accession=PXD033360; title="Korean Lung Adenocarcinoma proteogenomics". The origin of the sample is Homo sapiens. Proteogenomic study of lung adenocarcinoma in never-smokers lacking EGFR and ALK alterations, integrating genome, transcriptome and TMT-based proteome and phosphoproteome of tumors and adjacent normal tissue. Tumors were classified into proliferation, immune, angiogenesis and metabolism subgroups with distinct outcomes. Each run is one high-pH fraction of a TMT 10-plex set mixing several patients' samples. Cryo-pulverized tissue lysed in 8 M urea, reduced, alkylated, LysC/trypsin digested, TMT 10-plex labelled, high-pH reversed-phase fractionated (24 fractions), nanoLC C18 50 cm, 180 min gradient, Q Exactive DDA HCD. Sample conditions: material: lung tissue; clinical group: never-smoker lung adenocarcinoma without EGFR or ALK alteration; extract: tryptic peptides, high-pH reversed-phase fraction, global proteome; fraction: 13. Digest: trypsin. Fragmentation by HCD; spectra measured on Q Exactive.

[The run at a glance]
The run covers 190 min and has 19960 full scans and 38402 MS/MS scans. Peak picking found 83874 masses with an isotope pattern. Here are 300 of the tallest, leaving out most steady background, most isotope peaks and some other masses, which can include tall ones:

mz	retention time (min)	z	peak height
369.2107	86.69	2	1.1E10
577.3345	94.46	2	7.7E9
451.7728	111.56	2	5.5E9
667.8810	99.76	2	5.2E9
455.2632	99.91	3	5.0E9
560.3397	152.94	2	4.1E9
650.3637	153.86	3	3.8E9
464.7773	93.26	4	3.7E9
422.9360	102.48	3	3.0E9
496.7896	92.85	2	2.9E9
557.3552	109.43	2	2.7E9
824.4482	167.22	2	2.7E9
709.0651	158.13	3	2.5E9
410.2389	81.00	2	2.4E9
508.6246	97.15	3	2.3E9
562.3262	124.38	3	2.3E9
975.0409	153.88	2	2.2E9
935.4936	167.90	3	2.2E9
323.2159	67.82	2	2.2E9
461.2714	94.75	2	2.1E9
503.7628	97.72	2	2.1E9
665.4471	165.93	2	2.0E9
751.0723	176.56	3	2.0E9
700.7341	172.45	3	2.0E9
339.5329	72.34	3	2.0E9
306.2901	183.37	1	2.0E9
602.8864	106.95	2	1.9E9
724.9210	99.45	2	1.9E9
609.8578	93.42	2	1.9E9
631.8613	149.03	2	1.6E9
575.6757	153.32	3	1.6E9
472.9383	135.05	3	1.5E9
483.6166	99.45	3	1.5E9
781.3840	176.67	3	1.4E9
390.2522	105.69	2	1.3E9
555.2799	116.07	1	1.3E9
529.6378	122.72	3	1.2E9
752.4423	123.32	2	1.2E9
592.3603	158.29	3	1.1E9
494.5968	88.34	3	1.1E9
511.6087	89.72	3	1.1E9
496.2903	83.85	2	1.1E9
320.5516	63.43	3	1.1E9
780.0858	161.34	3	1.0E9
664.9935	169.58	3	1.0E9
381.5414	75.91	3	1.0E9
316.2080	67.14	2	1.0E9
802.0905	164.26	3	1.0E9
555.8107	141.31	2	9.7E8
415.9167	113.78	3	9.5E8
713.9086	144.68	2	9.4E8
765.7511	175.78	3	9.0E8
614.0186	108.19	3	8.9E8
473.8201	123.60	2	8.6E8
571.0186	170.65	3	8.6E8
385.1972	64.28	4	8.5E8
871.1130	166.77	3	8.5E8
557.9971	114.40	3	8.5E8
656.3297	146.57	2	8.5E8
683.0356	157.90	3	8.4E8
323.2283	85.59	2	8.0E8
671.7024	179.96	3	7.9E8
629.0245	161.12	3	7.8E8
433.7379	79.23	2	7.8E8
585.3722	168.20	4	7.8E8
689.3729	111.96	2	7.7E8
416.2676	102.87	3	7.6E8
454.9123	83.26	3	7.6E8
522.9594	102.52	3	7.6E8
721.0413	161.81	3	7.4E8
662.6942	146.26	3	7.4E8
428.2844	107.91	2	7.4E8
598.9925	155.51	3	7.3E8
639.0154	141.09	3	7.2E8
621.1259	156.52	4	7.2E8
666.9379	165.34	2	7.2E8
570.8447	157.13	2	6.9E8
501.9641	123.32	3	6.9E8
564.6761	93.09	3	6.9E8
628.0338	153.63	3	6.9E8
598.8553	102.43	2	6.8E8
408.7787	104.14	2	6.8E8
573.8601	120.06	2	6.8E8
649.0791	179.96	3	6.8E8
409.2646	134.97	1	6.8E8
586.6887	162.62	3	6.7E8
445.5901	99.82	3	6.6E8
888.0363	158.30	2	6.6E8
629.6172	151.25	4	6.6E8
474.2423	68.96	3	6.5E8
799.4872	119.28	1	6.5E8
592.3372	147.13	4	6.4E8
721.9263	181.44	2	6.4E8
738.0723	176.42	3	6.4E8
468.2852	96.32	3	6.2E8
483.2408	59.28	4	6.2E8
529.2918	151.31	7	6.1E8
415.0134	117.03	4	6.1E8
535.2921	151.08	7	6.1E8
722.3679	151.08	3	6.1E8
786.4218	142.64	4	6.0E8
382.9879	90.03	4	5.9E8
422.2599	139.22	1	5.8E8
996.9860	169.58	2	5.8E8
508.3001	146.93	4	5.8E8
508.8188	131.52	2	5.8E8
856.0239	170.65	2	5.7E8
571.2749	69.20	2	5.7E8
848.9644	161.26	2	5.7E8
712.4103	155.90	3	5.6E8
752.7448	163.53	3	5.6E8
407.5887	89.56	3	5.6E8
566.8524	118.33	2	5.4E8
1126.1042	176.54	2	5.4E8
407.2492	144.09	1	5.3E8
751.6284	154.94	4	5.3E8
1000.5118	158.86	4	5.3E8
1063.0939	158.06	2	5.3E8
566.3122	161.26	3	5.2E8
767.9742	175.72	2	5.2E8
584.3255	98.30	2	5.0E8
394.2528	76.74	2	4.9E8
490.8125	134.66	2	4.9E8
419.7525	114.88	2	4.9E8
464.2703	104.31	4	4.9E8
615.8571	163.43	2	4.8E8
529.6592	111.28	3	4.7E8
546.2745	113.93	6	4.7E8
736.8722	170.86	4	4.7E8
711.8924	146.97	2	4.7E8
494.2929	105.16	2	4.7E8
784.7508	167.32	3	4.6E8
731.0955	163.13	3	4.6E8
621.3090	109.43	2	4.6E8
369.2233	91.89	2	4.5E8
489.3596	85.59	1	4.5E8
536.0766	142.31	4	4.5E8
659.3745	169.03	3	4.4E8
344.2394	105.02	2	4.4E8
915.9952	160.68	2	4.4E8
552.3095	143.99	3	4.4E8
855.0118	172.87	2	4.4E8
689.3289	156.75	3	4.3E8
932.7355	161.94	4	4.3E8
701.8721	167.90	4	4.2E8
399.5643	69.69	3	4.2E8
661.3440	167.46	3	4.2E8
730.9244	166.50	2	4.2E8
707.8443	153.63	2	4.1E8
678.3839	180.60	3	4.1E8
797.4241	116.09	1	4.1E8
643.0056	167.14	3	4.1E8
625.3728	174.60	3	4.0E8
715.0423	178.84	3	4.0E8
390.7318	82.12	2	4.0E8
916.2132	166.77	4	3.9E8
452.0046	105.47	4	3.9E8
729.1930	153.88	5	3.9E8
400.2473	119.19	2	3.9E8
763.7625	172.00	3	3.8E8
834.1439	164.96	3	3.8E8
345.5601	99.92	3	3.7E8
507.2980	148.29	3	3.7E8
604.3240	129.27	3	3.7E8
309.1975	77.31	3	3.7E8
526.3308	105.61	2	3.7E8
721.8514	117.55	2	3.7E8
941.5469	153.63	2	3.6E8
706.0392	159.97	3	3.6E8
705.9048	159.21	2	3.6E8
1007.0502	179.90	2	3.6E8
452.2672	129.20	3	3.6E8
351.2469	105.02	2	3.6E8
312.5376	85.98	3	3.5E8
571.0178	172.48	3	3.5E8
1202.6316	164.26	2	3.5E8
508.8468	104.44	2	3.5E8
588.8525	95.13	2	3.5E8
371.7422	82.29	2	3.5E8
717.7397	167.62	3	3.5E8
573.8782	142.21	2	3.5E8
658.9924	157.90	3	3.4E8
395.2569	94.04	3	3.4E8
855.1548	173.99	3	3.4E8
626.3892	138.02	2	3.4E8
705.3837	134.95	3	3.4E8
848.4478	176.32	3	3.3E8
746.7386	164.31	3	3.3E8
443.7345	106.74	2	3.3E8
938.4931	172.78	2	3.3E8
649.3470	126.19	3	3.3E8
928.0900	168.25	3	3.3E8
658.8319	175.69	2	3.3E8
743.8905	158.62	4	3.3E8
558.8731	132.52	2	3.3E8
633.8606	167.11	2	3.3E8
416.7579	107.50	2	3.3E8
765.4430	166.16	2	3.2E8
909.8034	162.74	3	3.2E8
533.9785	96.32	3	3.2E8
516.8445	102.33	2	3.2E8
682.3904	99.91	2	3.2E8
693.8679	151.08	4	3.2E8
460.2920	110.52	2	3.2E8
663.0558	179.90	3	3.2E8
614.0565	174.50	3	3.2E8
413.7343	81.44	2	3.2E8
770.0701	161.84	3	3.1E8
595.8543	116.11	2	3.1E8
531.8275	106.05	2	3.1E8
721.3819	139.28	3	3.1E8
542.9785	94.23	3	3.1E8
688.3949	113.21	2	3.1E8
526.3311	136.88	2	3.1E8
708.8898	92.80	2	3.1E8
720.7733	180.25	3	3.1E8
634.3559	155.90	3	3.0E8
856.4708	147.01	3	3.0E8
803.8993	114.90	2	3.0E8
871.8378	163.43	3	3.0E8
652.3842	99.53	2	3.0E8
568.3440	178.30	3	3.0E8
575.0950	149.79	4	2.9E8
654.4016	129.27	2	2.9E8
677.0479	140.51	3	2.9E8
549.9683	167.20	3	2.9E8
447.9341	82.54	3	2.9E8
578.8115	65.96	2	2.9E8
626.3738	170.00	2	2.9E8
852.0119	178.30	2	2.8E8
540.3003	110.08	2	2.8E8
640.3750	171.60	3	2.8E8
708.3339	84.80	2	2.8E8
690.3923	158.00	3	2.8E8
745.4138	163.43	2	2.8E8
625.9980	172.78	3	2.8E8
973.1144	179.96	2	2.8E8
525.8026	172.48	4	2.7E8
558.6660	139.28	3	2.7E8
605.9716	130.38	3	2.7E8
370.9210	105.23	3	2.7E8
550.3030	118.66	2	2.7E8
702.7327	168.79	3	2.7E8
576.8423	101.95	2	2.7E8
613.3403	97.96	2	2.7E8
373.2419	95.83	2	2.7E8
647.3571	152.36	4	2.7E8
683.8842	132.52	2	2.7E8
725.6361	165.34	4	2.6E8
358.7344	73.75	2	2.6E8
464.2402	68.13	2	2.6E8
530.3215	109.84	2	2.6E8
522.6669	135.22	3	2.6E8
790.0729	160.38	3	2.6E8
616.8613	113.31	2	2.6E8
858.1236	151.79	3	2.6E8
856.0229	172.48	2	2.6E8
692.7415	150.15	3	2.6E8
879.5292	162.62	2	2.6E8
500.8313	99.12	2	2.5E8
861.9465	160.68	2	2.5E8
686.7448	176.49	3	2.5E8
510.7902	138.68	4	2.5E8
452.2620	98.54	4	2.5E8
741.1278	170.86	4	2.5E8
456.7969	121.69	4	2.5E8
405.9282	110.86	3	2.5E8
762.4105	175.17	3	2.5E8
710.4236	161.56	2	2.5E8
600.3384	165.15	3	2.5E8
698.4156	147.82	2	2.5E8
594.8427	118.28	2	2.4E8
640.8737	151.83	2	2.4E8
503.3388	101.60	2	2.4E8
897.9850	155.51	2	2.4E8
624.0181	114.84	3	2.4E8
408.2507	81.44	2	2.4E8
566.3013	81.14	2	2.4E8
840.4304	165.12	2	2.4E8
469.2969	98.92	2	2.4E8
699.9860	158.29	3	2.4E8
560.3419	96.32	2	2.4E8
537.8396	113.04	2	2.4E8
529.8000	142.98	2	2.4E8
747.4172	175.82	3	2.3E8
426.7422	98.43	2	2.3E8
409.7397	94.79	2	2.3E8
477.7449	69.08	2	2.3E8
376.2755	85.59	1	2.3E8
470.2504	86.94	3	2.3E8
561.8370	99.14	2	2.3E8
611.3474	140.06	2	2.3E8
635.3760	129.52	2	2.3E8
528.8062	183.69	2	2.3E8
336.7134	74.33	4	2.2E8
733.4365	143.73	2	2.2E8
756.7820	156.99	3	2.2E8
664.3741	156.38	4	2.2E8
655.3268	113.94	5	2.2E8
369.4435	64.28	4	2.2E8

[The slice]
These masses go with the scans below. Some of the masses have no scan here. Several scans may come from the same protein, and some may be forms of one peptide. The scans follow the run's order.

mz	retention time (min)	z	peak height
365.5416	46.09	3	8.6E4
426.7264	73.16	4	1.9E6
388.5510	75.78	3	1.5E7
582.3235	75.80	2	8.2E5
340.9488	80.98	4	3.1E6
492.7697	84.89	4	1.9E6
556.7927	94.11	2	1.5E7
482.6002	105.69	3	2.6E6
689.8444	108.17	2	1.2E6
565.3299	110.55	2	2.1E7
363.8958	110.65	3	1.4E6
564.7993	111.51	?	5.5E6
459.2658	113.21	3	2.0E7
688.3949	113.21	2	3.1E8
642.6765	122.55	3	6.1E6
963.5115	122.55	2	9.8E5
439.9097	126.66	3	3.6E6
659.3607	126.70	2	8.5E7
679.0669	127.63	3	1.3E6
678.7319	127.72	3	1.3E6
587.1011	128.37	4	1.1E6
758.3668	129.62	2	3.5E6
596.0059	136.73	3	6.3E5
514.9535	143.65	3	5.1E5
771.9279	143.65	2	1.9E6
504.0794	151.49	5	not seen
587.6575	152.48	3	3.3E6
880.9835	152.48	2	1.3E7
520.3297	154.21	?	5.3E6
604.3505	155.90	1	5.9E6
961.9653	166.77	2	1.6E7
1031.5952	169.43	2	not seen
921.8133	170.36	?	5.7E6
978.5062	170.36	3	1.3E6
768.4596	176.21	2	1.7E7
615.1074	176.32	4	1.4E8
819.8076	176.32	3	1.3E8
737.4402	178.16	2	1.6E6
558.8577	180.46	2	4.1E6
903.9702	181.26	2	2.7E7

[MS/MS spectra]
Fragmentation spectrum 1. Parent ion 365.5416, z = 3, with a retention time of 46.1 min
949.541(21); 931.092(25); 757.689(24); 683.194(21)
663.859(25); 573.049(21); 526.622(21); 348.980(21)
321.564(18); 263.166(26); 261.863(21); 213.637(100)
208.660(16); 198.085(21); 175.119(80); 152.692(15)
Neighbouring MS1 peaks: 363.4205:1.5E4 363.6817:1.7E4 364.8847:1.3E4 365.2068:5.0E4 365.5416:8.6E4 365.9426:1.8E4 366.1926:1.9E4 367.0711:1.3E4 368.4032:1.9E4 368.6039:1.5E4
Best hit: unknown

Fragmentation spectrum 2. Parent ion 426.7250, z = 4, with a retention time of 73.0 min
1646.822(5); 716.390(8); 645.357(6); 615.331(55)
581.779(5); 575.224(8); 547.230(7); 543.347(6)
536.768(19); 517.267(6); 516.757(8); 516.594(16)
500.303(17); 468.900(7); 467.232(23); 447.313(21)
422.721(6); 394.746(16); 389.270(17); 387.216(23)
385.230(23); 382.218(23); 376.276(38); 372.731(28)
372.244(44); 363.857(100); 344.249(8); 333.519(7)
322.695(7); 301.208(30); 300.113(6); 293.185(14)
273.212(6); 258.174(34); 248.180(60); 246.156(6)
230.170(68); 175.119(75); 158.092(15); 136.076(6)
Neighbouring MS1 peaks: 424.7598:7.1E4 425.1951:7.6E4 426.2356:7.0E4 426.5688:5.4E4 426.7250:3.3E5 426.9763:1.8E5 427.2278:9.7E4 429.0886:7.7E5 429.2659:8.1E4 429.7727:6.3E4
Best hit: [TMT6plex]-AAQDC[Carbamidomethyl]REELARR 99%
Fragment matches: 158.09 is y1-NH3; 175.12 is y1; 230.17 is tag ion; 258.17 is y4²⁺; 273.21 is a1; 301.21 is b1; 322.70 is y5²⁺; 344.25 is a2; 363.86 is y8³⁺; 372.24 is b2; 385.23 is y3-NH3; 387.22 is y6²⁺; 500.30 is b3; 536.77 is y8-NH3²⁺; 575.22 is internal C[Carbamidomethyl]REE; 615.33 is b4

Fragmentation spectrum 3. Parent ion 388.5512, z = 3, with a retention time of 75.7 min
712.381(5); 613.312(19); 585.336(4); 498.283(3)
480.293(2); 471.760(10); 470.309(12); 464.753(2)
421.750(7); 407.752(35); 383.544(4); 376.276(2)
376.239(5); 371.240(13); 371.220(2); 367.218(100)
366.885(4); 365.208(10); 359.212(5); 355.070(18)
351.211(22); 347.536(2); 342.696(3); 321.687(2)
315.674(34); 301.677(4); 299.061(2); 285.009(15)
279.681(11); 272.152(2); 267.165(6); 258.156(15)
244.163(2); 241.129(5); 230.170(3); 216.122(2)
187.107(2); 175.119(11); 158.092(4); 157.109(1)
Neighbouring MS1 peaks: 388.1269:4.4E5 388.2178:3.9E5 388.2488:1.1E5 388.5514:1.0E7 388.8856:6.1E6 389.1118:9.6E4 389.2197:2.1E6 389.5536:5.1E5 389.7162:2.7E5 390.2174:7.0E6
Best hit: [TMT6plex]-ERDVIM[Oxidation]R 99%
Fragment matches: 157.11 is y1-H2O; 158.09 is y1-NH3; 175.12 is y1; 230.17 is tag ion; 258.16 is y2-CH4SO; 315.67 is b3²⁺; 359.21 is b1; 365.21 is b4²⁺; 367.22 is p-CH4SO³⁺; 371.24 is y3-CH4SO; 421.75 is b5²⁺; 470.31 is y4-CH4SO; 498.28 is b2-NH3; 585.34 is y5-CH4SO; 613.31 is b3-NH3; 712.38 is b4-NH3

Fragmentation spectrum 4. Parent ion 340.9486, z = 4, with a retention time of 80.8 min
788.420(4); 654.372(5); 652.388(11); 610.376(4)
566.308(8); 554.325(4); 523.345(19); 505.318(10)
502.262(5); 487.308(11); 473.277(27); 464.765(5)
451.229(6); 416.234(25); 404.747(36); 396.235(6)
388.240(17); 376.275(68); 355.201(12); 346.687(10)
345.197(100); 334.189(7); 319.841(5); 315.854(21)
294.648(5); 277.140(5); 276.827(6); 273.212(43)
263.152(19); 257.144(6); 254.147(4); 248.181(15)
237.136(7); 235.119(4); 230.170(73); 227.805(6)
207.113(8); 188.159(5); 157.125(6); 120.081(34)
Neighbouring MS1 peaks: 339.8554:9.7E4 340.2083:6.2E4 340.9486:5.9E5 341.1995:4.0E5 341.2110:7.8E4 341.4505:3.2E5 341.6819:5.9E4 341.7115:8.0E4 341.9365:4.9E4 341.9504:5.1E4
Best hit: [TMT6plex]-DAHRFEK[TMT6plex] 99%
Fragment matches: 120.08 is F immonium; 230.17 is tag ion; 237.14 is b4³⁺; 315.85 is y5³⁺; 345.20 is b1; 346.69 is b4-NH3²⁺; 355.20 is b4²⁺; 376.28 is y1; 388.24 is a2; 396.24 is y4-NH3²⁺; 404.75 is y4²⁺; 416.23 is b2; 464.77 is y5-NH3²⁺; 473.28 is y5²⁺; 487.31 is y2-H2O; 505.32 is y2; 652.39 is y3

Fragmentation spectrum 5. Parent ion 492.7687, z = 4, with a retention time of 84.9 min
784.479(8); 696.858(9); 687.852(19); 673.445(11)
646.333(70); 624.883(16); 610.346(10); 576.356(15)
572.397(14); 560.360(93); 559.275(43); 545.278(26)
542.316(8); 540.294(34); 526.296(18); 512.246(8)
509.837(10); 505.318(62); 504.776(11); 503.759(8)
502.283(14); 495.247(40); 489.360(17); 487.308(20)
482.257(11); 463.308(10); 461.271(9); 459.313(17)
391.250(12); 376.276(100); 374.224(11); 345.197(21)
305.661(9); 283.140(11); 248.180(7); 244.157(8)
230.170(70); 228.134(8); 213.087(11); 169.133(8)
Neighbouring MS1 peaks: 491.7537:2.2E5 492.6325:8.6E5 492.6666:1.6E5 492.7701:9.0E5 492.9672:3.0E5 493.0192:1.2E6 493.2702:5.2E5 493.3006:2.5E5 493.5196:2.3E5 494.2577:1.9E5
Best hit: [TMT6plex]-DHQLREAPDTAEK[TMT6plex] 99%
Fragment matches: 213.09 is internal PD; 230.17 is tag ion; 244.16 is y2-H2O²⁺; 305.66 is b3²⁺; 345.20 is b1; 376.28 is y1; 482.26 is b2; 487.31 is y2-H2O; 504.78 is b6²⁺; 505.32 is y2; 540.29 is b7²⁺; 576.36 is y3; 646.33 is b9²⁺; 687.85 is b10-H2O²⁺; 696.86 is b10²⁺

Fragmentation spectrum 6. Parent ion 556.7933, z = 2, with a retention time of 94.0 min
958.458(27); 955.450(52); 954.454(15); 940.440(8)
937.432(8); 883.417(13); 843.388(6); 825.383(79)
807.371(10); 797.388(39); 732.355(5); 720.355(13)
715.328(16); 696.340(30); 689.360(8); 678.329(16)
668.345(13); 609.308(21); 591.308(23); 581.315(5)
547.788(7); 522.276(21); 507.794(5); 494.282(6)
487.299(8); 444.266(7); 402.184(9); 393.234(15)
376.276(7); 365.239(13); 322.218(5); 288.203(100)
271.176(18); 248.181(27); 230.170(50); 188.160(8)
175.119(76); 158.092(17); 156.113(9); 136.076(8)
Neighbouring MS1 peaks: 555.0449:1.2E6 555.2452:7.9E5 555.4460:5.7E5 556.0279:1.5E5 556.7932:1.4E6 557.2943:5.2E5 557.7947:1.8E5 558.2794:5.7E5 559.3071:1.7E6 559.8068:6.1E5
Best hit: [TMT6plex]-YESSEIR 99%
Fragment matches: 136.08 is Y immonium; 158.09 is y1-NH3; 175.12 is y1; 230.17 is tag ion; 271.18 is y2-NH3; 288.20 is y2; 365.24 is a1; 393.23 is b1; 494.28 is a2; 522.28 is b2; 547.79 is p-H2O²⁺; 581.32 is a3; 591.31 is y5; 609.31 is b3; 668.35 is a4; 678.33 is b4-H2O; 696.34 is b4; 720.36 is y6; 797.39 is a5; 807.37 is b5-H2O; 825.38 is b5

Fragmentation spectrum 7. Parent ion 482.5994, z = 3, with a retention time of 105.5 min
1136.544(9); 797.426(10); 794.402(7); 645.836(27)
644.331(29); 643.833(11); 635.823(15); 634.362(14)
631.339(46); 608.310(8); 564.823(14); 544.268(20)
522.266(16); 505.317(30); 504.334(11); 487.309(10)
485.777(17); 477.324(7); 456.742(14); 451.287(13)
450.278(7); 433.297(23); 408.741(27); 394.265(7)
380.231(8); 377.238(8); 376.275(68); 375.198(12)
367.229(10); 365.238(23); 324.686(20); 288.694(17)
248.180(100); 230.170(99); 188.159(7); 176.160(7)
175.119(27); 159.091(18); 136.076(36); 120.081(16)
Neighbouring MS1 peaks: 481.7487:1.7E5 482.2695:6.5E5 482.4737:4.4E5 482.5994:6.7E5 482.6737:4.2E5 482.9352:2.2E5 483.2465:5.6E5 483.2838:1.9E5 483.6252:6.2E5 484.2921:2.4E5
Best hit: [TMT6plex]-FRDYEEK[TMT6plex] isolated at M+1 99%
Fragment matches: 120.08 is F immonium; 136.08 is Y immonium; 230.17 is tag ion; 324.69 is b3²⁺; 376.28 is y1; 377.24 is b1; 487.31 is y2-H2O; 505.32 is y2; 631.34 is b3-NH3; 634.36 is y3; 794.40 is b4-NH3; 797.43 is y4

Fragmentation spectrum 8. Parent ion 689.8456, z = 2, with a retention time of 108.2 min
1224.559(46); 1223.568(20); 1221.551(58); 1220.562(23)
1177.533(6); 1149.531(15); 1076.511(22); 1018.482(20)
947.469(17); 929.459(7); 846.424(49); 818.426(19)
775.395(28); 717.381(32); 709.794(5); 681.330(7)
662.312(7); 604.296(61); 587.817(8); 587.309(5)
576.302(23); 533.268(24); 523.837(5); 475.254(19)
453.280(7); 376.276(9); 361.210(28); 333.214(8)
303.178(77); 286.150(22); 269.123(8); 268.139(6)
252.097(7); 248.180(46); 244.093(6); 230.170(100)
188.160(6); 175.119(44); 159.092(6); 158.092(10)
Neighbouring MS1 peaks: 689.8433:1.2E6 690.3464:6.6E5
Best hit: [TMT6plex]-MNELETEQR 99%
Fragment matches: 158.09 is y1-NH3; 175.12 is y1; 230.17 is tag ion; 244.09 is internal NE; 286.15 is y2-NH3; 303.18 is y2; 333.21 is a1; 361.21 is b1; 475.25 is b2; 533.27 is y4; 576.30 is a3; 604.30 is b3; 662.31 is y5; 681.33 is p-NH3²⁺; 717.38 is b4; 775.40 is y6; 818.43 is a5; 846.42 is b5; 929.46 is b6-H2O; 947.47 is b6; 1018.48 is y8; 1076.51 is b7

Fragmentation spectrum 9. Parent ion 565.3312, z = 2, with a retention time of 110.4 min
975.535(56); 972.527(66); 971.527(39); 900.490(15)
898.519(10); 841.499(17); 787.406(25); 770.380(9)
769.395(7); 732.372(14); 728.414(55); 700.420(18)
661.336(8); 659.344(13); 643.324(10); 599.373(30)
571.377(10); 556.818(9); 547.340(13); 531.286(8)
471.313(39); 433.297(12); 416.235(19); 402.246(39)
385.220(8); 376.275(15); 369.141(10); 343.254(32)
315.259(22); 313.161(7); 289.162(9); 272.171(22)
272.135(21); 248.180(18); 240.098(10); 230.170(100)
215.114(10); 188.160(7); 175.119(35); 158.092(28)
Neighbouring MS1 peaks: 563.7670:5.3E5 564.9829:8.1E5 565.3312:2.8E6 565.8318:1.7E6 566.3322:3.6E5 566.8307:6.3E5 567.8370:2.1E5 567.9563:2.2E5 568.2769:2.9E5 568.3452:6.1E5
Best hit: [TMT6plex]-LQQELGGR 99%
Fragment matches: 158.09 is y1-NH3; 175.12 is y1; 215.11 is y2-NH3; 230.17 is tag ion; 272.14 is y3-NH3; 289.16 is y3; 315.26 is a1; 343.25 is b1; 385.22 is y4-NH3; 402.25 is y4; 471.31 is b2; 531.29 is y5; 556.82 is p-NH3²⁺; 571.38 is a3; 599.37 is b3; 659.34 is y6; 700.42 is a4; 728.41 is b4; 769.40 is y7-H2O; 770.38 is y7-NH3; 787.41 is y7; 841.50 is b5; 898.52 is b6

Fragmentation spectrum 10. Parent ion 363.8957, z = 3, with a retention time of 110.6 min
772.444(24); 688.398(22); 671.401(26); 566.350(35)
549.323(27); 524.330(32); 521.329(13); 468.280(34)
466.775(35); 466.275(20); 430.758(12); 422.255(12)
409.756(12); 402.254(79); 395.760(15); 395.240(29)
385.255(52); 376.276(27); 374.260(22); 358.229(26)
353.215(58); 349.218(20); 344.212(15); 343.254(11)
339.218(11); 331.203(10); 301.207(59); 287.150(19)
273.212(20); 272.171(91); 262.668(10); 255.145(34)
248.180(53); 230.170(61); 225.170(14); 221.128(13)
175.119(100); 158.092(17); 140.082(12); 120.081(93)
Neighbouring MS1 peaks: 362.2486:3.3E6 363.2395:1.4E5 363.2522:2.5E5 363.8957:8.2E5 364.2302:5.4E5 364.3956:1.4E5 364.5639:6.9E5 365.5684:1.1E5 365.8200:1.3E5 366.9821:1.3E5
Best hit: [TMT6plex]-ATFRLPR 99%
Fragment matches: 120.08 is F immonium; 158.09 is y1-NH3; 175.12 is y1; 230.17 is tag ion; 255.15 is y2-NH3; 262.67 is y4-NH3²⁺; 272.17 is y2; 273.21 is a1; 301.21 is b1; 344.21 is b4-H2O²⁺; 353.22 is b4²⁺; 374.26 is a2; 385.26 is y3; 395.24 is y6²⁺; 402.25 is b2; 409.76 is b5²⁺; 521.33 is a3; 524.33 is y4-NH3; 549.32 is b3; 671.40 is y5-NH3; 688.40 is b4-NH3; 772.44 is y6-NH3

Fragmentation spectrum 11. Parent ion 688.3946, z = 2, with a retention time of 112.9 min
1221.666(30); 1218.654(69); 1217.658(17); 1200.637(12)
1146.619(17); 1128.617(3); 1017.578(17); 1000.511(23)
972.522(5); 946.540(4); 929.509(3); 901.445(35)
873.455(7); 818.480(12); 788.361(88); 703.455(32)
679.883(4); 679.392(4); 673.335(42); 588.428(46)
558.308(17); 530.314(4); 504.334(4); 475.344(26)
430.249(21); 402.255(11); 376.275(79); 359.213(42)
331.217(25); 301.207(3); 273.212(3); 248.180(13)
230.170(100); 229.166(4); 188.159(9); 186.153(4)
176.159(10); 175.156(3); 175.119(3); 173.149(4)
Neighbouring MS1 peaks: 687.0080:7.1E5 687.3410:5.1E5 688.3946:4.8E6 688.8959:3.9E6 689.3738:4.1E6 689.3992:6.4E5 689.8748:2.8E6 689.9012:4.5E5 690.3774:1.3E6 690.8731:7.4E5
Best hit: [TMT6plex]-EAQDDLVK[TMT6plex] 99%
Fragment matches: 230.17 is tag ion; 331.22 is a1; 359.21 is b1; 376.28 is y1; 402.26 is a2; 430.25 is b2; 475.34 is y2; 530.31 is a3; 558.31 is b3; 588.43 is y3; 673.34 is b4; 679.39 is p-H2O²⁺; 679.88 is p-NH3²⁺; 703.46 is y4; 788.36 is b5; 818.48 is y5; 873.46 is a6; 901.45 is b6; 929.51 is y6-NH3; 946.54 is y6; 972.52 is a7; 1000.51 is b7; 1017.58 is y7

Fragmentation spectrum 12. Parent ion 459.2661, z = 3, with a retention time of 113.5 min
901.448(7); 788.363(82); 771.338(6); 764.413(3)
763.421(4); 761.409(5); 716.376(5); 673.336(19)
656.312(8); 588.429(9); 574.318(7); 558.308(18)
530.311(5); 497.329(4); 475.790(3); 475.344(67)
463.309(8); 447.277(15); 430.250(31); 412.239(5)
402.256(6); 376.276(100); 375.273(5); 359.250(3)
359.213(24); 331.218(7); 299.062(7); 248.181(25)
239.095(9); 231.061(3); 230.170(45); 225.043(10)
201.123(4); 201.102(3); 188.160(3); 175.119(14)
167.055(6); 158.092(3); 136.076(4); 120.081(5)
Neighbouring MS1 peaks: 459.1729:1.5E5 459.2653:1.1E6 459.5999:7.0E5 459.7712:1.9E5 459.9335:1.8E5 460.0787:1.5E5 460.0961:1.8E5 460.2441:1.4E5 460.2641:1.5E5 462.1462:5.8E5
Same neutral mass as scan 11, at another charge. Shared peaks include that scan's b2, b3, b4, b5, b6, y1, y2 and y3.
Best hit: [TMT6plex]-EAQDDLVK[TMT6plex] 99%
Fragment matches: 230.17 is tag ion; 231.06 is internal DD; 331.22 is a1; 359.21 is b1; 359.25 is y1-NH3; 376.28 is y1; 402.26 is a2; 412.24 is b2-H2O; 430.25 is b2; 475.34 is y2; 530.31 is a3; 558.31 is b3; 588.43 is y3; 656.31 is b4-NH3; 673.34 is b4; 771.34 is b5-NH3; 788.36 is b5; 901.45 is b6

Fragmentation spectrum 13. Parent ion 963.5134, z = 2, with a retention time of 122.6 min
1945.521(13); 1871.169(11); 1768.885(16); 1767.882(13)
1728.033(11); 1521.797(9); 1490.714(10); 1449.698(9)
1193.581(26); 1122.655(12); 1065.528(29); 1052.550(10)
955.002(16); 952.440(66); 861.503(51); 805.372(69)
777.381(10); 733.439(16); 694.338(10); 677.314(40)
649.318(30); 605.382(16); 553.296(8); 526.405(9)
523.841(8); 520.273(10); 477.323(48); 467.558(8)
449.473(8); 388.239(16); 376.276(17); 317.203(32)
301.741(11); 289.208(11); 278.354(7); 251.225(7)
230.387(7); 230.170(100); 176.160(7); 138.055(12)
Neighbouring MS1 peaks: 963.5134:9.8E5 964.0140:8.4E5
Best hit: [TMT6plex]-SAC[Carbamidomethyl]EQFIQQQTK[TMT6plex] 99%
Fragment matches: 230.17 is tag ion; 289.21 is a1; 317.20 is b1; 376.28 is y1; 388.24 is b2; 477.32 is y2; 520.27 is a3; 605.38 is y3; 649.32 is a4; 677.31 is b4; 733.44 is y4; 777.38 is a5; 805.37 is b5; 861.50 is y5; 952.44 is b6; 955.00 is p-NH3²⁺; 1065.53 is b7; 1193.58 is b8; 1449.70 is b10

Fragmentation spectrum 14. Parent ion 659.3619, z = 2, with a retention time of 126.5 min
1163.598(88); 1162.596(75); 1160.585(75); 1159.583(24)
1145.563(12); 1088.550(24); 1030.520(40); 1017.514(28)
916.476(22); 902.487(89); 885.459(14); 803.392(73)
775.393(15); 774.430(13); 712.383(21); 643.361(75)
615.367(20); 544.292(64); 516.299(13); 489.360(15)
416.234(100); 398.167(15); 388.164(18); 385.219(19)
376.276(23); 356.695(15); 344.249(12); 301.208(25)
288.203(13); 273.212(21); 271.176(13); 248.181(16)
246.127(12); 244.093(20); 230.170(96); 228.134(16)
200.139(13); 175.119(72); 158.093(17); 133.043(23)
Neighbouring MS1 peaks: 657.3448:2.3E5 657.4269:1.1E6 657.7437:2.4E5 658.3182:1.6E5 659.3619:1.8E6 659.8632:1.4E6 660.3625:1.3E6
Best hit: [TMT6plex]-ADQVC[Carbamidomethyl]INLR 99%
Fragment matches: 133.04 is C(cam) immonium; 158.09 is y1-NH3; 175.12 is y1; 200.14 is internal QV-CO; 228.13 is internal QV; 230.17 is tag ion; 244.09 is internal DQ; 271.18 is y2-NH3; 273.21 is a1; 288.20 is y2; 301.21 is b1; 385.22 is y3-NH3; 388.16 is internal QVC[Carbamidomethyl]; 416.23 is b2; 516.30 is a3; 544.29 is b3; 615.37 is a4; 643.36 is b4; 774.43 is y6; 775.39 is a5; 803.39 is b5; 885.46 is y7-NH3; 902.49 is y7; 916.48 is b6; 1017.51 is y8; 1030.52 is b7

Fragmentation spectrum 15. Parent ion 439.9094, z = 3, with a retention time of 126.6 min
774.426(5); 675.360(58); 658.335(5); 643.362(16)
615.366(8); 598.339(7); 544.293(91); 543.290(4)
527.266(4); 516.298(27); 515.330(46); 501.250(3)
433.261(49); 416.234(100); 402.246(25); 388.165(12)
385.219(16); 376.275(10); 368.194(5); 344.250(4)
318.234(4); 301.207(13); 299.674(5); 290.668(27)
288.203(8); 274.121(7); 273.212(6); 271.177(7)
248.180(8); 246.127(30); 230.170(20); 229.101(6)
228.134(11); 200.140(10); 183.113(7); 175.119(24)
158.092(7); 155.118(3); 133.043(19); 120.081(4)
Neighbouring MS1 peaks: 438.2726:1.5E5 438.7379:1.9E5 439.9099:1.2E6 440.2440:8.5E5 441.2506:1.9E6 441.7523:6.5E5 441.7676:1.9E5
Same neutral mass as scan 14, in a different charge state and at about the same time. The peaks in common include that scan's b1, b2, b3, b4, y1, y2 and y6.
Best hit: [TMT6plex]-ADQVC[Carbamidomethyl]INLR 99%
Fragment matches: 133.04 is C(cam) immonium; 158.09 is y1-NH3; 175.12 is y1; 200.14 is internal QV-CO; 228.13 is internal QV; 230.17 is tag ion; 246.13 is internal C[Carbamidomethyl]I-CO; 271.18 is y2-NH3; 273.21 is a1; 274.12 is internal C[Carbamidomethyl]I; 288.20 is y2; 301.21 is b1; 385.22 is y3-NH3; 388.17 is internal QVC[Carbamidomethyl]; 402.25 is y3; 416.23 is b2; 501.25 is internal QVC[Carbamidomethyl]I; 515.33 is y4; 516.30 is a3; 527.27 is b3-NH3; 544.29 is b3; 615.37 is a4; 643.36 is b4; 658.34 is y5-NH3; 675.36 is y5; 774.43 is y6

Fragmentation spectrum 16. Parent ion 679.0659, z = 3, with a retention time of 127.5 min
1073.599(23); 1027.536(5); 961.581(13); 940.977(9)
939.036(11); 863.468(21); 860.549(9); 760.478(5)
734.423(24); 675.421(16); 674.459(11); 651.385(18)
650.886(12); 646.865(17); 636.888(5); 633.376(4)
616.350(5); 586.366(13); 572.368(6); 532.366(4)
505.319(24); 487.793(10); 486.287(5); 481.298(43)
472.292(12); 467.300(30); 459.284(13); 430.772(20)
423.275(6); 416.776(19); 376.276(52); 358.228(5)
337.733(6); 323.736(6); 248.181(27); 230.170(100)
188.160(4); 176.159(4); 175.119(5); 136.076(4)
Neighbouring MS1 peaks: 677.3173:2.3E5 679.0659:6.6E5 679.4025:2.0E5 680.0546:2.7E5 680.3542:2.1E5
Best hit: [TMT6plex]-SK[TMT6plex]WTPLETQEK[TMT6plex] isolated at M+1 99%
Fragment matches: 230.17 is tag ion; 337.73 is b2²⁺; 376.28 is y1; 430.77 is b3²⁺; 472.29 is b4-H2O²⁺; 481.30 is b4²⁺; 505.32 is y2; 586.37 is b6²⁺; 616.35 is y3-NH3; 633.38 is y3; 650.89 is b7²⁺; 651.39 is b7²⁺ 13C; 674.46 is b2; 734.42 is y4; 863.47 is y5; 961.58 is b4; 1073.60 is y7

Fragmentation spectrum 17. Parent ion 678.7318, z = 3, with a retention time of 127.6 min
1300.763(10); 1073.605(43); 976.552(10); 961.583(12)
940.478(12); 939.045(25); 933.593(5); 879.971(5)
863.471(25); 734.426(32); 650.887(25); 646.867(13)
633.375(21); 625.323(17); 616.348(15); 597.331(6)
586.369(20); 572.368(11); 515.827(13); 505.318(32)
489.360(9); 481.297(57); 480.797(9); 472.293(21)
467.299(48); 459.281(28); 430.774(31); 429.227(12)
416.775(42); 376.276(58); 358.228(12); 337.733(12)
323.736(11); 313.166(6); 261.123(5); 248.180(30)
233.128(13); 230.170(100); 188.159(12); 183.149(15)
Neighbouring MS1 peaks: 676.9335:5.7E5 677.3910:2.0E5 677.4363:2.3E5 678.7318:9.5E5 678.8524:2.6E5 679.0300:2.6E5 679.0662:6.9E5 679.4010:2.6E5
Best hit: [TMT6plex]-SK[TMT6plex]WTPLETQEK[TMT6plex] 99%
Fragment matches: 230.17 is tag ion; 337.73 is b2²⁺; 376.28 is y1; 430.77 is b3²⁺; 472.29 is b4-H2O²⁺; 481.30 is b4²⁺; 505.32 is y2; 586.37 is b6²⁺; 616.35 is y3-NH3; 633.38 is y3; 650.89 is b7²⁺; 734.43 is y4; 863.47 is y5; 933.59 is a4; 961.58 is b4; 976.55 is y6; 1073.61 is y7; 1300.76 is b7

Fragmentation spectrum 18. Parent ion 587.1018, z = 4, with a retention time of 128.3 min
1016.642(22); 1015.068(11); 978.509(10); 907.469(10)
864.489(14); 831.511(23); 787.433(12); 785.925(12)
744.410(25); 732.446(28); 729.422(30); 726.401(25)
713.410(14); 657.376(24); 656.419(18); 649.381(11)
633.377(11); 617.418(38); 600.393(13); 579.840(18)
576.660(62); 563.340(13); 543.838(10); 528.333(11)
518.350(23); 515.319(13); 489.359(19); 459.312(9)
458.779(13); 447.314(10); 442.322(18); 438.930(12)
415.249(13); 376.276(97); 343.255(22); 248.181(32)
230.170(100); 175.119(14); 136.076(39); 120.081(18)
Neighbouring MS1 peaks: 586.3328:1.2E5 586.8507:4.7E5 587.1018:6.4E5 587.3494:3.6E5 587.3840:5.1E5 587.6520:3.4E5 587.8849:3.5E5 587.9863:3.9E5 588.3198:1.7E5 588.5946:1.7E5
Best hit: [TMT6plex]-AK[TMT6plex]EELERQAVDQIK[TMT6plex] isolated at M+1 99%
Fragment matches: 230.17 is tag ion; 376.28 is y1; 438.93 is b7³⁺; 458.78 is b4²⁺; 489.36 is y2; 515.32 is b5²⁺; 576.66 is b11³⁺; 579.84 is b6²⁺; 600.39 is y3-NH3; 617.42 is y3; 649.38 is b7-NH3²⁺; 713.41 is b8-NH3²⁺; 732.45 is y4; 831.51 is y5; 864.49 is b11²⁺

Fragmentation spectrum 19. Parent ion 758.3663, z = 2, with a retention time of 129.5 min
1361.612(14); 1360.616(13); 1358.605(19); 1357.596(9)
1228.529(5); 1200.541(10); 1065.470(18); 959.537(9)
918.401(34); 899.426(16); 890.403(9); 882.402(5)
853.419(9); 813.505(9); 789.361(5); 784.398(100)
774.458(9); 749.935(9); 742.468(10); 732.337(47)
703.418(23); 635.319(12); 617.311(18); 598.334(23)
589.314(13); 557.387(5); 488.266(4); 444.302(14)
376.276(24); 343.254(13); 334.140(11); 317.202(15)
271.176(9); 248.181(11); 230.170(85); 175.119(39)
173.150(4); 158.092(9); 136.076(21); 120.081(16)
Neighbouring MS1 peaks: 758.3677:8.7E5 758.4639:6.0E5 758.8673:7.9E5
Best hit: [TMT6plex]-SGNEN[Deamidated]GEFYLR 99%
Fragment matches: 120.08 is F immonium; 136.08 is Y immonium; 158.09 is y1-NH3; 175.12 is y1; 230.17 is tag ion; 271.18 is y2-NH3; 317.20 is b1; 334.14 is internal GEF; 488.27 is b3; 589.31 is a4; 598.33 is y4; 617.31 is b4; 732.34 is b5; 784.40 is y6; 789.36 is b6; 882.40 is y7-NH3; 890.40 is a7; 899.43 is y7; 918.40 is b7; 1065.47 is b8; 1200.54 is a9; 1228.53 is b9

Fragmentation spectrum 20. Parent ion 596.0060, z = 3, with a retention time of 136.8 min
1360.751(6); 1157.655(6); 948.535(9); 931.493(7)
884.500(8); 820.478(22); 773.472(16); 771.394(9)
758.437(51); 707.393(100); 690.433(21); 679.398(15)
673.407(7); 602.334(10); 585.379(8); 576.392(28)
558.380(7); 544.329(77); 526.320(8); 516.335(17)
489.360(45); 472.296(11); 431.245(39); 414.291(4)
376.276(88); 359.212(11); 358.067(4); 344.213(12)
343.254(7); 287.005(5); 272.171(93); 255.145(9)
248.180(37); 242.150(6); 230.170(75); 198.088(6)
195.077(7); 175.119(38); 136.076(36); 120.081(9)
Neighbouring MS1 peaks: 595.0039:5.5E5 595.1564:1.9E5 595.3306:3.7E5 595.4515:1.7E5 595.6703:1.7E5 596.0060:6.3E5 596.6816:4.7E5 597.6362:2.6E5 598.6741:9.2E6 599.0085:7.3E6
Best hit: [TMT6plex]-NSLYLQM[Oxidation]NSLK[TMT6plex] isolated at M+1 99%
Fragment matches: 136.08 is Y immonium; 230.17 is tag ion; 242.15 is internal LQ; 344.21 is b1; 376.28 is y1; 431.25 is b2; 489.36 is y2; 516.34 is a3; 526.32 is b3-H2O; 544.33 is b3; 558.38 is y3-H2O; 576.39 is y3; 673.41 is y4-NH3; 679.40 is a4; 690.43 is y4; 707.39 is b4; 773.47 is y5-CH4SO; 820.48 is b5; 948.54 is b6

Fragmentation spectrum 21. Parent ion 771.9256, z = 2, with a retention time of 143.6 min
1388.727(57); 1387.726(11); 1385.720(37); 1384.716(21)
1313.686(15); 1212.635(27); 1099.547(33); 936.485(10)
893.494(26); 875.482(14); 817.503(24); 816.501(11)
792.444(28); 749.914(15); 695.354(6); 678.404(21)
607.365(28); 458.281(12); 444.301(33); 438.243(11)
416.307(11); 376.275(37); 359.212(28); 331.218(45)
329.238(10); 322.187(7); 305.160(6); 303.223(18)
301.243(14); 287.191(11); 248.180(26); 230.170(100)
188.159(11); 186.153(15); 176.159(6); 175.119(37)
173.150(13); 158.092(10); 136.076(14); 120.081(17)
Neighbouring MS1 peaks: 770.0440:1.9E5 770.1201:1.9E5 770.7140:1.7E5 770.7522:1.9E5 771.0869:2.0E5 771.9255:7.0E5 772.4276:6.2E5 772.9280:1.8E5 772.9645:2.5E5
Best hit: [TMT6plex]-TIYANTINTFR 99%
Fragment matches: 120.08 is F immonium; 136.08 is Y immonium; 158.09 is y1-NH3; 175.12 is y1; 230.17 is tag ion; 303.22 is a1; 305.16 is y2-NH3; 322.19 is y2; 331.22 is b1; 416.31 is a2; 444.30 is b2; 607.37 is b3; 678.40 is b4; 792.44 is b5; 875.48 is b6-H2O; 893.49 is b6; 936.49 is y8; 1099.55 is y9; 1212.64 is y10

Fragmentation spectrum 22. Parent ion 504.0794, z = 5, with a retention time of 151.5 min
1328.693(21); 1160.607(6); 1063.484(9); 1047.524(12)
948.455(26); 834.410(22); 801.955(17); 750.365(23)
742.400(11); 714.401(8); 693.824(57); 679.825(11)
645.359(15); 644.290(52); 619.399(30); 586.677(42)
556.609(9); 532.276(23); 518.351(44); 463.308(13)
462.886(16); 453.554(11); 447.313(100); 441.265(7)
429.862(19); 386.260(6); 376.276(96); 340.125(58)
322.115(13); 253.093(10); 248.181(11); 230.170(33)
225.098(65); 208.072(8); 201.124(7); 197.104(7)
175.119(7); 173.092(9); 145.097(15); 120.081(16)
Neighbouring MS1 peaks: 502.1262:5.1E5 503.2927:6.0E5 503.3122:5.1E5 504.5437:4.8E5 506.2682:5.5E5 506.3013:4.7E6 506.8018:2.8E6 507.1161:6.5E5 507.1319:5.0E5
Best hit: SHDPEEAIRHDVIVSIVTAAK[TMT6plex] 90%
Fragment matches: 145.10 is internal TA-CO; 173.09 is internal TA; 197.10 is a2; 201.12 is internal SI; 225.10 is b2; 230.17 is tag ion; 253.09 is internal HD; 322.12 is b3-H2O; 340.13 is b3; 376.28 is y1; 429.86 is b11³⁺; 447.31 is y2; 462.89 is b12³⁺; 518.35 is y3; 619.40 is y4; 644.29 is b11²⁺; 693.82 is b12²⁺; 750.37 is b13²⁺; 834.41 is b15-H2O²⁺

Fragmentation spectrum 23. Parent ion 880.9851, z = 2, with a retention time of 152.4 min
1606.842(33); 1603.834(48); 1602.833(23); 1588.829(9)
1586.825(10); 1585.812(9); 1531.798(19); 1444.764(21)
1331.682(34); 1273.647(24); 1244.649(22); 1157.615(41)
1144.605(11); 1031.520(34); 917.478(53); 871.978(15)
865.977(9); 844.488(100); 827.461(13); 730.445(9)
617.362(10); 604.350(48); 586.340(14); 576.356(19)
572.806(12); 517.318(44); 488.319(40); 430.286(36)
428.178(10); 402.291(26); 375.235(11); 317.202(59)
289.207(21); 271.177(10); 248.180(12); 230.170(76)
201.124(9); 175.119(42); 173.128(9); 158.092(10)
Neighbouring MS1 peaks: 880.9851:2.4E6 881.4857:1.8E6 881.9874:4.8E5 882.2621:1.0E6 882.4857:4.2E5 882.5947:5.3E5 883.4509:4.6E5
Best hit: [TMT6plex]-SLSSPTDNLELSLR 99%
Fragment matches: 158.09 is y1-NH3; 173.13 is internal LS-CO; 175.12 is y1; 201.12 is internal LS; 230.17 is tag ion; 271.18 is y2-NH3; 289.21 is a1; 317.20 is b1; 375.24 is y3; 402.29 is a2; 428.18 is internal PTDN; 430.29 is b2; 488.32 is y4; 517.32 is b3; 576.36 is a4; 586.34 is b4-H2O; 604.35 is b4; 617.36 is y5; 730.45 is y6; 827.46 is y7-NH3; 844.49 is y7; 871.98 is p-H2O²⁺; 917.48 is b7; 1031.52 is b8; 1144.61 is b9; 1157.62 is y10; 1244.65 is y11; 1273.65 is b10; 1331.68 is y12; 1444.76 is y13

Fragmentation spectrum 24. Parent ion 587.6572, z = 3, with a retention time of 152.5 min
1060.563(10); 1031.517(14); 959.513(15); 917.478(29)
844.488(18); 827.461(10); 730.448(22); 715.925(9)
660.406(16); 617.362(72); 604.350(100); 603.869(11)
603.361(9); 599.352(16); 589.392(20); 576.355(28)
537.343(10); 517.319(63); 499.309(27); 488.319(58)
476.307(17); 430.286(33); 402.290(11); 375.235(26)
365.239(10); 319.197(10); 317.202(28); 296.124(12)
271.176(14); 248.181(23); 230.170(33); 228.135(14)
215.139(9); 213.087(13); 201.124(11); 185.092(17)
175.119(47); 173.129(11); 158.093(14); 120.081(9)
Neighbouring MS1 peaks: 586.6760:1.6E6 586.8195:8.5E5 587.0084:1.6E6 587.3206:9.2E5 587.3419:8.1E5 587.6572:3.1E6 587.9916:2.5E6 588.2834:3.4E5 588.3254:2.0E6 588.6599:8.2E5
Same neutral mass as scan 23, in a different charge state and at about the same time. Shared peaks include scan 23's b7, b8, y1, y3, y4, y5, y6 and y7.
Best hit: [TMT6plex]-SLSSPTDNLELSLR 99%
Fragment matches: 158.09 is y1-NH3; 173.13 is internal LS-CO; 175.12 is y1; 185.09 is internal SP; 201.12 is internal LS; 228.14 is internal NL; 230.17 is tag ion; 271.18 is y2-NH3; 317.20 is b1; 375.24 is y3; 402.29 is a2; 430.29 is b2; 488.32 is y4; 499.31 is b3-H2O; 517.32 is b3; 576.36 is a4; 599.35 is y5-H2O; 604.35 is b4; 617.36 is y5; 730.45 is y6; 827.46 is y7-NH3; 844.49 is y7; 917.48 is b7; 959.51 is y8; 1031.52 is b8; 1060.56 is y9

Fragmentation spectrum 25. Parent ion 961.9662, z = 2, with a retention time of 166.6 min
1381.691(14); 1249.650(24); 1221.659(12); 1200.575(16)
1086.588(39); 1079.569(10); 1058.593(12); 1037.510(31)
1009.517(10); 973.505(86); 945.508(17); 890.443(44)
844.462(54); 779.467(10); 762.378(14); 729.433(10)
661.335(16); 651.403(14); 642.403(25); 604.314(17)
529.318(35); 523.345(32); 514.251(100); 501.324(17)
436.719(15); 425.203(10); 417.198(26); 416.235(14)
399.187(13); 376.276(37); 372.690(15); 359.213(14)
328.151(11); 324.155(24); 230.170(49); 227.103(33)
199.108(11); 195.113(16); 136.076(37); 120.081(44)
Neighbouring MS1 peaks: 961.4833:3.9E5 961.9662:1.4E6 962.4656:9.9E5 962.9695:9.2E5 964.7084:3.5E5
Best hit: [TMT6plex]-EGILSDEIYC[Carbamidomethyl]PPETA 99%
Fragment matches: 136.08 is Y immonium; 195.11 is internal PP; 199.11 is internal PE-CO; 227.10 is internal PE; 230.17 is tag ion; 324.16 is internal PPE; 328.15 is internal PET; 359.21 is b1; 399.19 is y4-H2O; 416.24 is b2; 417.20 is y4; 425.20 is internal PPET; 501.32 is a3; 514.25 is y5; 529.32 is b3; 642.40 is b4; 729.43 is b5; 844.46 is b6; 945.51 is a7; 973.51 is b7; 1058.59 is a8; 1086.59 is b8; 1221.66 is a9; 1249.65 is b9

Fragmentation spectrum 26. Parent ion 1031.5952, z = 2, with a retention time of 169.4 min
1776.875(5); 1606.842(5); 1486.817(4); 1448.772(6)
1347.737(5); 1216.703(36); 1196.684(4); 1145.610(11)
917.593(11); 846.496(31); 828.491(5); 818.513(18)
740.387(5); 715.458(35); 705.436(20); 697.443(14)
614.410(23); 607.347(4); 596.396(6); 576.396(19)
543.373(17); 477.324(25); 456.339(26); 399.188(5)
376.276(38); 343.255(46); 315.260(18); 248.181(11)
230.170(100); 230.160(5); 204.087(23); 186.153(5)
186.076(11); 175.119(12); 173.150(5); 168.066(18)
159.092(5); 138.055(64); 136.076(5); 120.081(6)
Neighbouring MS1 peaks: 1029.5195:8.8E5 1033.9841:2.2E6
Best hit: [TMT6plex]-LLSATMPSDVLEVTK[TMT6plex] 99%
Fragment matches: 230.17 is tag ion; 315.26 is a1; 343.26 is b1; 376.28 is y1; 399.19 is internal PSDV; 456.34 is b2; 477.32 is y2; 543.37 is b3; 576.40 is y3; 596.40 is b4-H2O; 614.41 is b4; 697.44 is b5-H2O; 705.44 is y4; 715.46 is b5; 818.51 is y5; 828.49 is b6-H2O; 846.50 is b6; 917.59 is y6; 1145.61 is b9; 1216.70 is y9; 1347.74 is y10; 1448.77 is y11; 1486.82 is b12; 1606.84 is y13

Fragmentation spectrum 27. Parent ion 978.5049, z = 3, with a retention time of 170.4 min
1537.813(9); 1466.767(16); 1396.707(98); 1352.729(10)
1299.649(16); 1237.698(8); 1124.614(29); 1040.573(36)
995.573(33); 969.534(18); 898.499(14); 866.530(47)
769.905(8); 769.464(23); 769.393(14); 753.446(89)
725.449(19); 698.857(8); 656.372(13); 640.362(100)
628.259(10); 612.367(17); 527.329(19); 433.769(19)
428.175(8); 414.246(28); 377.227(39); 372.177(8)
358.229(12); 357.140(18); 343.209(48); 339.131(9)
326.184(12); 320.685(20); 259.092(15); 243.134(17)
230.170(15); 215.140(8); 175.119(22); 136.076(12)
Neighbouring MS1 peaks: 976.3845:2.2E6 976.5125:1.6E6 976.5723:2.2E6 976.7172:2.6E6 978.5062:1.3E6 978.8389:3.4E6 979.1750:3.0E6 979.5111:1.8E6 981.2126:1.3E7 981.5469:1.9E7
Best hit: [TMT6plex]-GAGPQLLEELDNAPGSDAAELELAPAR 99%
Fragment matches: 175.12 is y1; 215.14 is internal LE-CO; 230.17 is tag ion; 243.13 is internal LE; 259.09 is internal EE; 326.18 is y3-NH3; 343.21 is y3; 357.14 is internal PGSD; 358.23 is b2; 372.18 is internal LEE; 414.25 is y4; 428.18 is internal PGSDA; 527.33 is y5; 612.37 is a5; 640.36 is b5; 656.37 is y6; 698.86 is y14²⁺; 725.45 is a6; 753.45 is b6; 866.53 is b7; 898.50 is y8; 969.53 is y9; 995.57 is b8; 1040.57 is y10; 1124.61 is b9; 1237.70 is b10; 1299.65 is y13; 1352.73 is b11; 1396.71 is y14; 1466.77 is b12; 1537.81 is b13

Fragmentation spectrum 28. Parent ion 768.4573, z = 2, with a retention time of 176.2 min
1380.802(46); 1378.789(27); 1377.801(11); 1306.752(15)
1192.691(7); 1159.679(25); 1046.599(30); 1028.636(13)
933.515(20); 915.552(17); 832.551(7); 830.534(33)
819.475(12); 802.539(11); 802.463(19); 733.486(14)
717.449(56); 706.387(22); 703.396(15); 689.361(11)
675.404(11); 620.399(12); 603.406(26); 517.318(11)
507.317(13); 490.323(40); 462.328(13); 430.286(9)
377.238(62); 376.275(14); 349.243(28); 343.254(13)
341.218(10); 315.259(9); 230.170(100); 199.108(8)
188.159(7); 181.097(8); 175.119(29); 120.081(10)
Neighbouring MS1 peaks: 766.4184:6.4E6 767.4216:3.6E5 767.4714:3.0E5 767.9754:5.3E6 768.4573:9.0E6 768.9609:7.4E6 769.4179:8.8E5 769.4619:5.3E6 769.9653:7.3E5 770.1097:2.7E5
Best hit: [TMT6plex]-FILNLPTFSVR 99%
Fragment matches: 120.08 is F immonium; 175.12 is y1; 181.10 is internal PT-H2O; 199.11 is internal PT; 230.17 is tag ion; 341.22 is internal ILN; 349.24 is a1; 377.24 is b1; 462.33 is a2; 490.32 is b2; 603.41 is b3; 689.36 is y6-NH3; 706.39 is y6; 717.45 is b4; 802.54 is a5; 819.48 is y7; 830.53 is b5; 933.52 is y8; 1028.64 is b7; 1046.60 is y9; 1159.68 is y10
Another precursor seems to contribute: [TMT6plex]-LSSWVLLMK[TMT6plex], charge 2, m/z 767.98; its peaks: 376.28 is y1; 430.29 is b2; 507.32 is y2; 517.32 is b3; 620.40 is y3; 703.40 is b4; 733.49 is y4; 802.46 is b5; 832.55 is y5; 915.55 is b6; 1192.69 is y8

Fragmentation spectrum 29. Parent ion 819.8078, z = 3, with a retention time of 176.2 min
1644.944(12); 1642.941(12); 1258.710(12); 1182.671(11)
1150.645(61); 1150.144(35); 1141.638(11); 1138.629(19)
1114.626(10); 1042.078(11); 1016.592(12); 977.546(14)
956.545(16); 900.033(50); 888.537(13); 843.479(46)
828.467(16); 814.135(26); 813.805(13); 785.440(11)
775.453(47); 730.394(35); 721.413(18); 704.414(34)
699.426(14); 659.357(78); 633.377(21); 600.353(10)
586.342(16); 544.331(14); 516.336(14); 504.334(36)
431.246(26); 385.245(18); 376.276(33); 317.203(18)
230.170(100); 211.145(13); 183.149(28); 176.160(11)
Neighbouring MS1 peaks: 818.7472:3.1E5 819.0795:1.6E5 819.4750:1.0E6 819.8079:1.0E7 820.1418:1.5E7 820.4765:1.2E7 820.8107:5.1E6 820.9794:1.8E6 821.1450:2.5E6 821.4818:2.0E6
Best hit: [TMT6plex]-SNIDALLSRLEQIAAEQK[TMT6plex] 99%
Fragment matches: 230.17 is tag ion; 317.20 is b1; 376.28 is y1; 385.25 is internal ALLS; 431.25 is b2; 504.33 is y2; 516.34 is a3; 544.33 is b3; 600.35 is b9²⁺; 633.38 is y3; 659.36 is b4; 704.41 is y4; 721.41 is b11²⁺; 730.39 is b5; 775.45 is y5; 785.44 is b12²⁺; 813.81 is p-H2O³⁺; 814.14 is p-NH3³⁺; 843.48 is b6; 888.54 is y6; 900.03 is y14²⁺; 977.55 is b16²⁺; 1016.59 is y7; 1182.67 is b9-NH3

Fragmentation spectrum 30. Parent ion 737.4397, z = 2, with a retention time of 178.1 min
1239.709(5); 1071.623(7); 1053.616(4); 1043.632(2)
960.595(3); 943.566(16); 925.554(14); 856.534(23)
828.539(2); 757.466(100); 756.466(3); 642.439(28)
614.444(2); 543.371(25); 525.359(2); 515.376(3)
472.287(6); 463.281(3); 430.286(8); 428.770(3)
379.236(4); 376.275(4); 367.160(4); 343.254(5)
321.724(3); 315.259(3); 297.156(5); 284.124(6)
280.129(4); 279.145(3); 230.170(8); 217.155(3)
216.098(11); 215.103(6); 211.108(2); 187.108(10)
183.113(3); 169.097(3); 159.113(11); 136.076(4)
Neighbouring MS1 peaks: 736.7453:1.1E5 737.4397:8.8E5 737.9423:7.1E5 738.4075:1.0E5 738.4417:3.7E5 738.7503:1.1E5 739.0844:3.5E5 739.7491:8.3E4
Best hit: [TMT6plex]-LSLVDVSQVSVV 99%
Fragment matches: 159.11 is internal VS-CO; 169.10 is internal VS-H2O; 187.11 is internal VS; 215.10 is internal VD; 216.10 is internal SQ; 217.16 is y2; 230.17 is tag ion; 315.26 is a1; 343.25 is b1; 430.29 is b2; 515.38 is a3; 525.36 is b3-H2O; 543.37 is b3; 614.44 is a4; 642.44 is b4; 757.47 is b5; 828.54 is a6; 856.53 is b6; 925.55 is b7-H2O; 943.57 is b7; 1043.63 is a8; 1053.62 is b8-H2O; 1071.62 is b8; 1239.71 is b10-H2O

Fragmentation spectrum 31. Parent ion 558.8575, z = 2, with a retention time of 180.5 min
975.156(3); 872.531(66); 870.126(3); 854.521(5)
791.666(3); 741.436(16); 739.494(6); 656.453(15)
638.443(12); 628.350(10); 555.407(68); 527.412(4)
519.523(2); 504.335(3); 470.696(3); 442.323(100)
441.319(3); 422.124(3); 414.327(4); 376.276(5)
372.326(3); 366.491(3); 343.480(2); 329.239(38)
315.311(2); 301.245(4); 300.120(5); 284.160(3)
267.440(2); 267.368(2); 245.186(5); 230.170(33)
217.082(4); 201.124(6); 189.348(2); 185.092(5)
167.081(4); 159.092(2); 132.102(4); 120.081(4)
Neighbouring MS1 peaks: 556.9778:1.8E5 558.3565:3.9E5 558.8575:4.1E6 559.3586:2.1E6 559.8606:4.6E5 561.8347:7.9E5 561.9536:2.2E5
Best hit: [TMT6plex]-VLITTDLL 99%
Fragment matches: 132.10 is y1; 217.08 is internal TD; 230.17 is tag ion; 245.19 is y2; 301.25 is a1; 329.24 is b1; 414.33 is a2; 442.32 is b2; 527.41 is a3; 555.41 is b3; 638.44 is b4-H2O; 656.45 is b4; 739.49 is b5-H2O; 854.52 is b6-H2O; 872.53 is b6

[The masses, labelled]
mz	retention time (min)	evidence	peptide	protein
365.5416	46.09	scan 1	unlabelled	-
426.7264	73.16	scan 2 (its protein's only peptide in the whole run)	[TMT6plex]-AAQDC[Carbamidomethyl]REELARR	TOR4A (rests on one peptide)
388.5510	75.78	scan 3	[TMT6plex]-ERDVIM[Oxidation]R	EIF4A1 (or a close relative)
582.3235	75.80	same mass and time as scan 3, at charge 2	[TMT6plex]-ERDVIM[Oxidation]R	EIF4A1 (or a close relative)
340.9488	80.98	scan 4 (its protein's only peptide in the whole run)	[TMT6plex]-DAHRFEK[TMT6plex]	RRAGB (rests on one peptide)
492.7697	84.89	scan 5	[TMT6plex]-DHQLREAPDTAEK[TMT6plex]	CCDC124
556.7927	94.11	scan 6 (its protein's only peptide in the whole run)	[TMT6plex]-YESSEIR	CRELD2 (rests on one peptide)
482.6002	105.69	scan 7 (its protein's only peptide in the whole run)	[TMT6plex]-FRDYEEK[TMT6plex] isolated at M+1	HOOK1 (rests on one peptide)
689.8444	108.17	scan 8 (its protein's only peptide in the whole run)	[TMT6plex]-MNELETEQR	HOOK1 (rests on one peptide)
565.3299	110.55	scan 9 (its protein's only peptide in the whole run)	[TMT6plex]-LQQELGGR	RUFY1 (rests on one peptide)
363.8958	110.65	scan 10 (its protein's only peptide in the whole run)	[TMT6plex]-ATFRLPR	TBC1D9B (rests on one peptide)
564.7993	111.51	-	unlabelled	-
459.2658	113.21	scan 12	[TMT6plex]-EAQDDLVK[TMT6plex]	EZR
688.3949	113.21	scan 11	[TMT6plex]-EAQDDLVK[TMT6plex]	EZR
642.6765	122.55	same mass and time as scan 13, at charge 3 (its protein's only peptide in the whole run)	[TMT6plex]-SAC[Carbamidomethyl]EQFIQQQTK[TMT6plex]	COG3 (rests on one peptide)
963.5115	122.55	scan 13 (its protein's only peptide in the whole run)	[TMT6plex]-SAC[Carbamidomethyl]EQFIQQQTK[TMT6plex]	COG3 (rests on one peptide)
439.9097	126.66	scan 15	[TMT6plex]-ADQVC[Carbamidomethyl]INLR	EFEMP1
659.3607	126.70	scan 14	[TMT6plex]-ADQVC[Carbamidomethyl]INLR	EFEMP1
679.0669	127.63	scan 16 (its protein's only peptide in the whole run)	[TMT6plex]-SK[TMT6plex]WTPLETQEK[TMT6plex] isolated at M+1	GALNT6 (rests on one peptide)
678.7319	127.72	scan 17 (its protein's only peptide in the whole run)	[TMT6plex]-SK[TMT6plex]WTPLETQEK[TMT6plex]	GALNT6 (rests on one peptide)
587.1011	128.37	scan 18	[TMT6plex]-AK[TMT6plex]EELERQAVDQIK[TMT6plex] isolated at M+1	EZR
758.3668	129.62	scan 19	[TMT6plex]-SGNEN[Deamidated]GEFYLR	EFEMP1
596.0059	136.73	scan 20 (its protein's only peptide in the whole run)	[TMT6plex]-NSLYLQM[Oxidation]NSLK[TMT6plex] isolated at M+1	IGHV3-72 (rests on one peptide)
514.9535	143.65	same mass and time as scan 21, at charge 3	[TMT6plex]-TIYANTINTFR	EFEMP1
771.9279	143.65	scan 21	[TMT6plex]-TIYANTINTFR	EFEMP1
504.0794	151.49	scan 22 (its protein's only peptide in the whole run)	SHDPEEAIRHDVIVSIVTAAK[TMT6plex]	PDS5B (rests on one peptide)
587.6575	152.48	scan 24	[TMT6plex]-SLSSPTDNLELSLR	GIT1
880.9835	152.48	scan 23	[TMT6plex]-SLSSPTDNLELSLR	GIT1
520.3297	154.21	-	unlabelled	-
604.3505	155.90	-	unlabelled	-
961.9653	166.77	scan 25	[TMT6plex]-EGILSDEIYC[Carbamidomethyl]PPETA	EZR
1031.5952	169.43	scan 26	[TMT6plex]-LLSATMPSDVLEVTK[TMT6plex]	EIF4A1
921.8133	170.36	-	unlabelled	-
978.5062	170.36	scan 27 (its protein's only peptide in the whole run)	[TMT6plex]-GAGPQLLEELDNAPGSDAAELELAPAR	ZNHIT2 (rests on one peptide)
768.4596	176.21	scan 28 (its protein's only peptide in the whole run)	[TMT6plex]-FILNLPTFSVR	PSMB2 (rests on one peptide)
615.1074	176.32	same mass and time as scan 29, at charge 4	[TMT6plex]-SNIDALLSRLEQIAAEQK[TMT6plex]	RALY
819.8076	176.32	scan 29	[TMT6plex]-SNIDALLSRLEQIAAEQK[TMT6plex]	RALY
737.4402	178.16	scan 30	[TMT6plex]-LSLVDVSQVSVV	SPRYD4
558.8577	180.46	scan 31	[TMT6plex]-VLITTDLL	EIF4A1 (or a close relative)
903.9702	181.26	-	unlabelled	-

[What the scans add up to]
- Scans 3, 26 and 31: 3 peptides of Eukaryotic initiation factor 4A-I (EIF4A1, P60842). These scans cover residues 211-225, 310-316 and 325-332 of its 406 residues. 2 of the peptides could also come from a close relative.
- Scans 7 and 8: 2 peptides of Protein Hook homolog 1 (HOOK1, Q9UJC3). These scans cover residues 503-511 and 657-663 of its 728 residues.
- Scans 11, 12, 18 and 25: 3 peptides of Ezrin (EZR, P15311). These scans cover residues 108-122, 399-412 and 451-458 of its 586 residues.
- Scans 14, 15, 19 and 21: 3 peptides of EGF-containing fibulin-like extracellular matrix protein 1 (EFEMP1, Q12805). These scans cover residues 186-194, 417-427 and 430-440 of its 493 residues.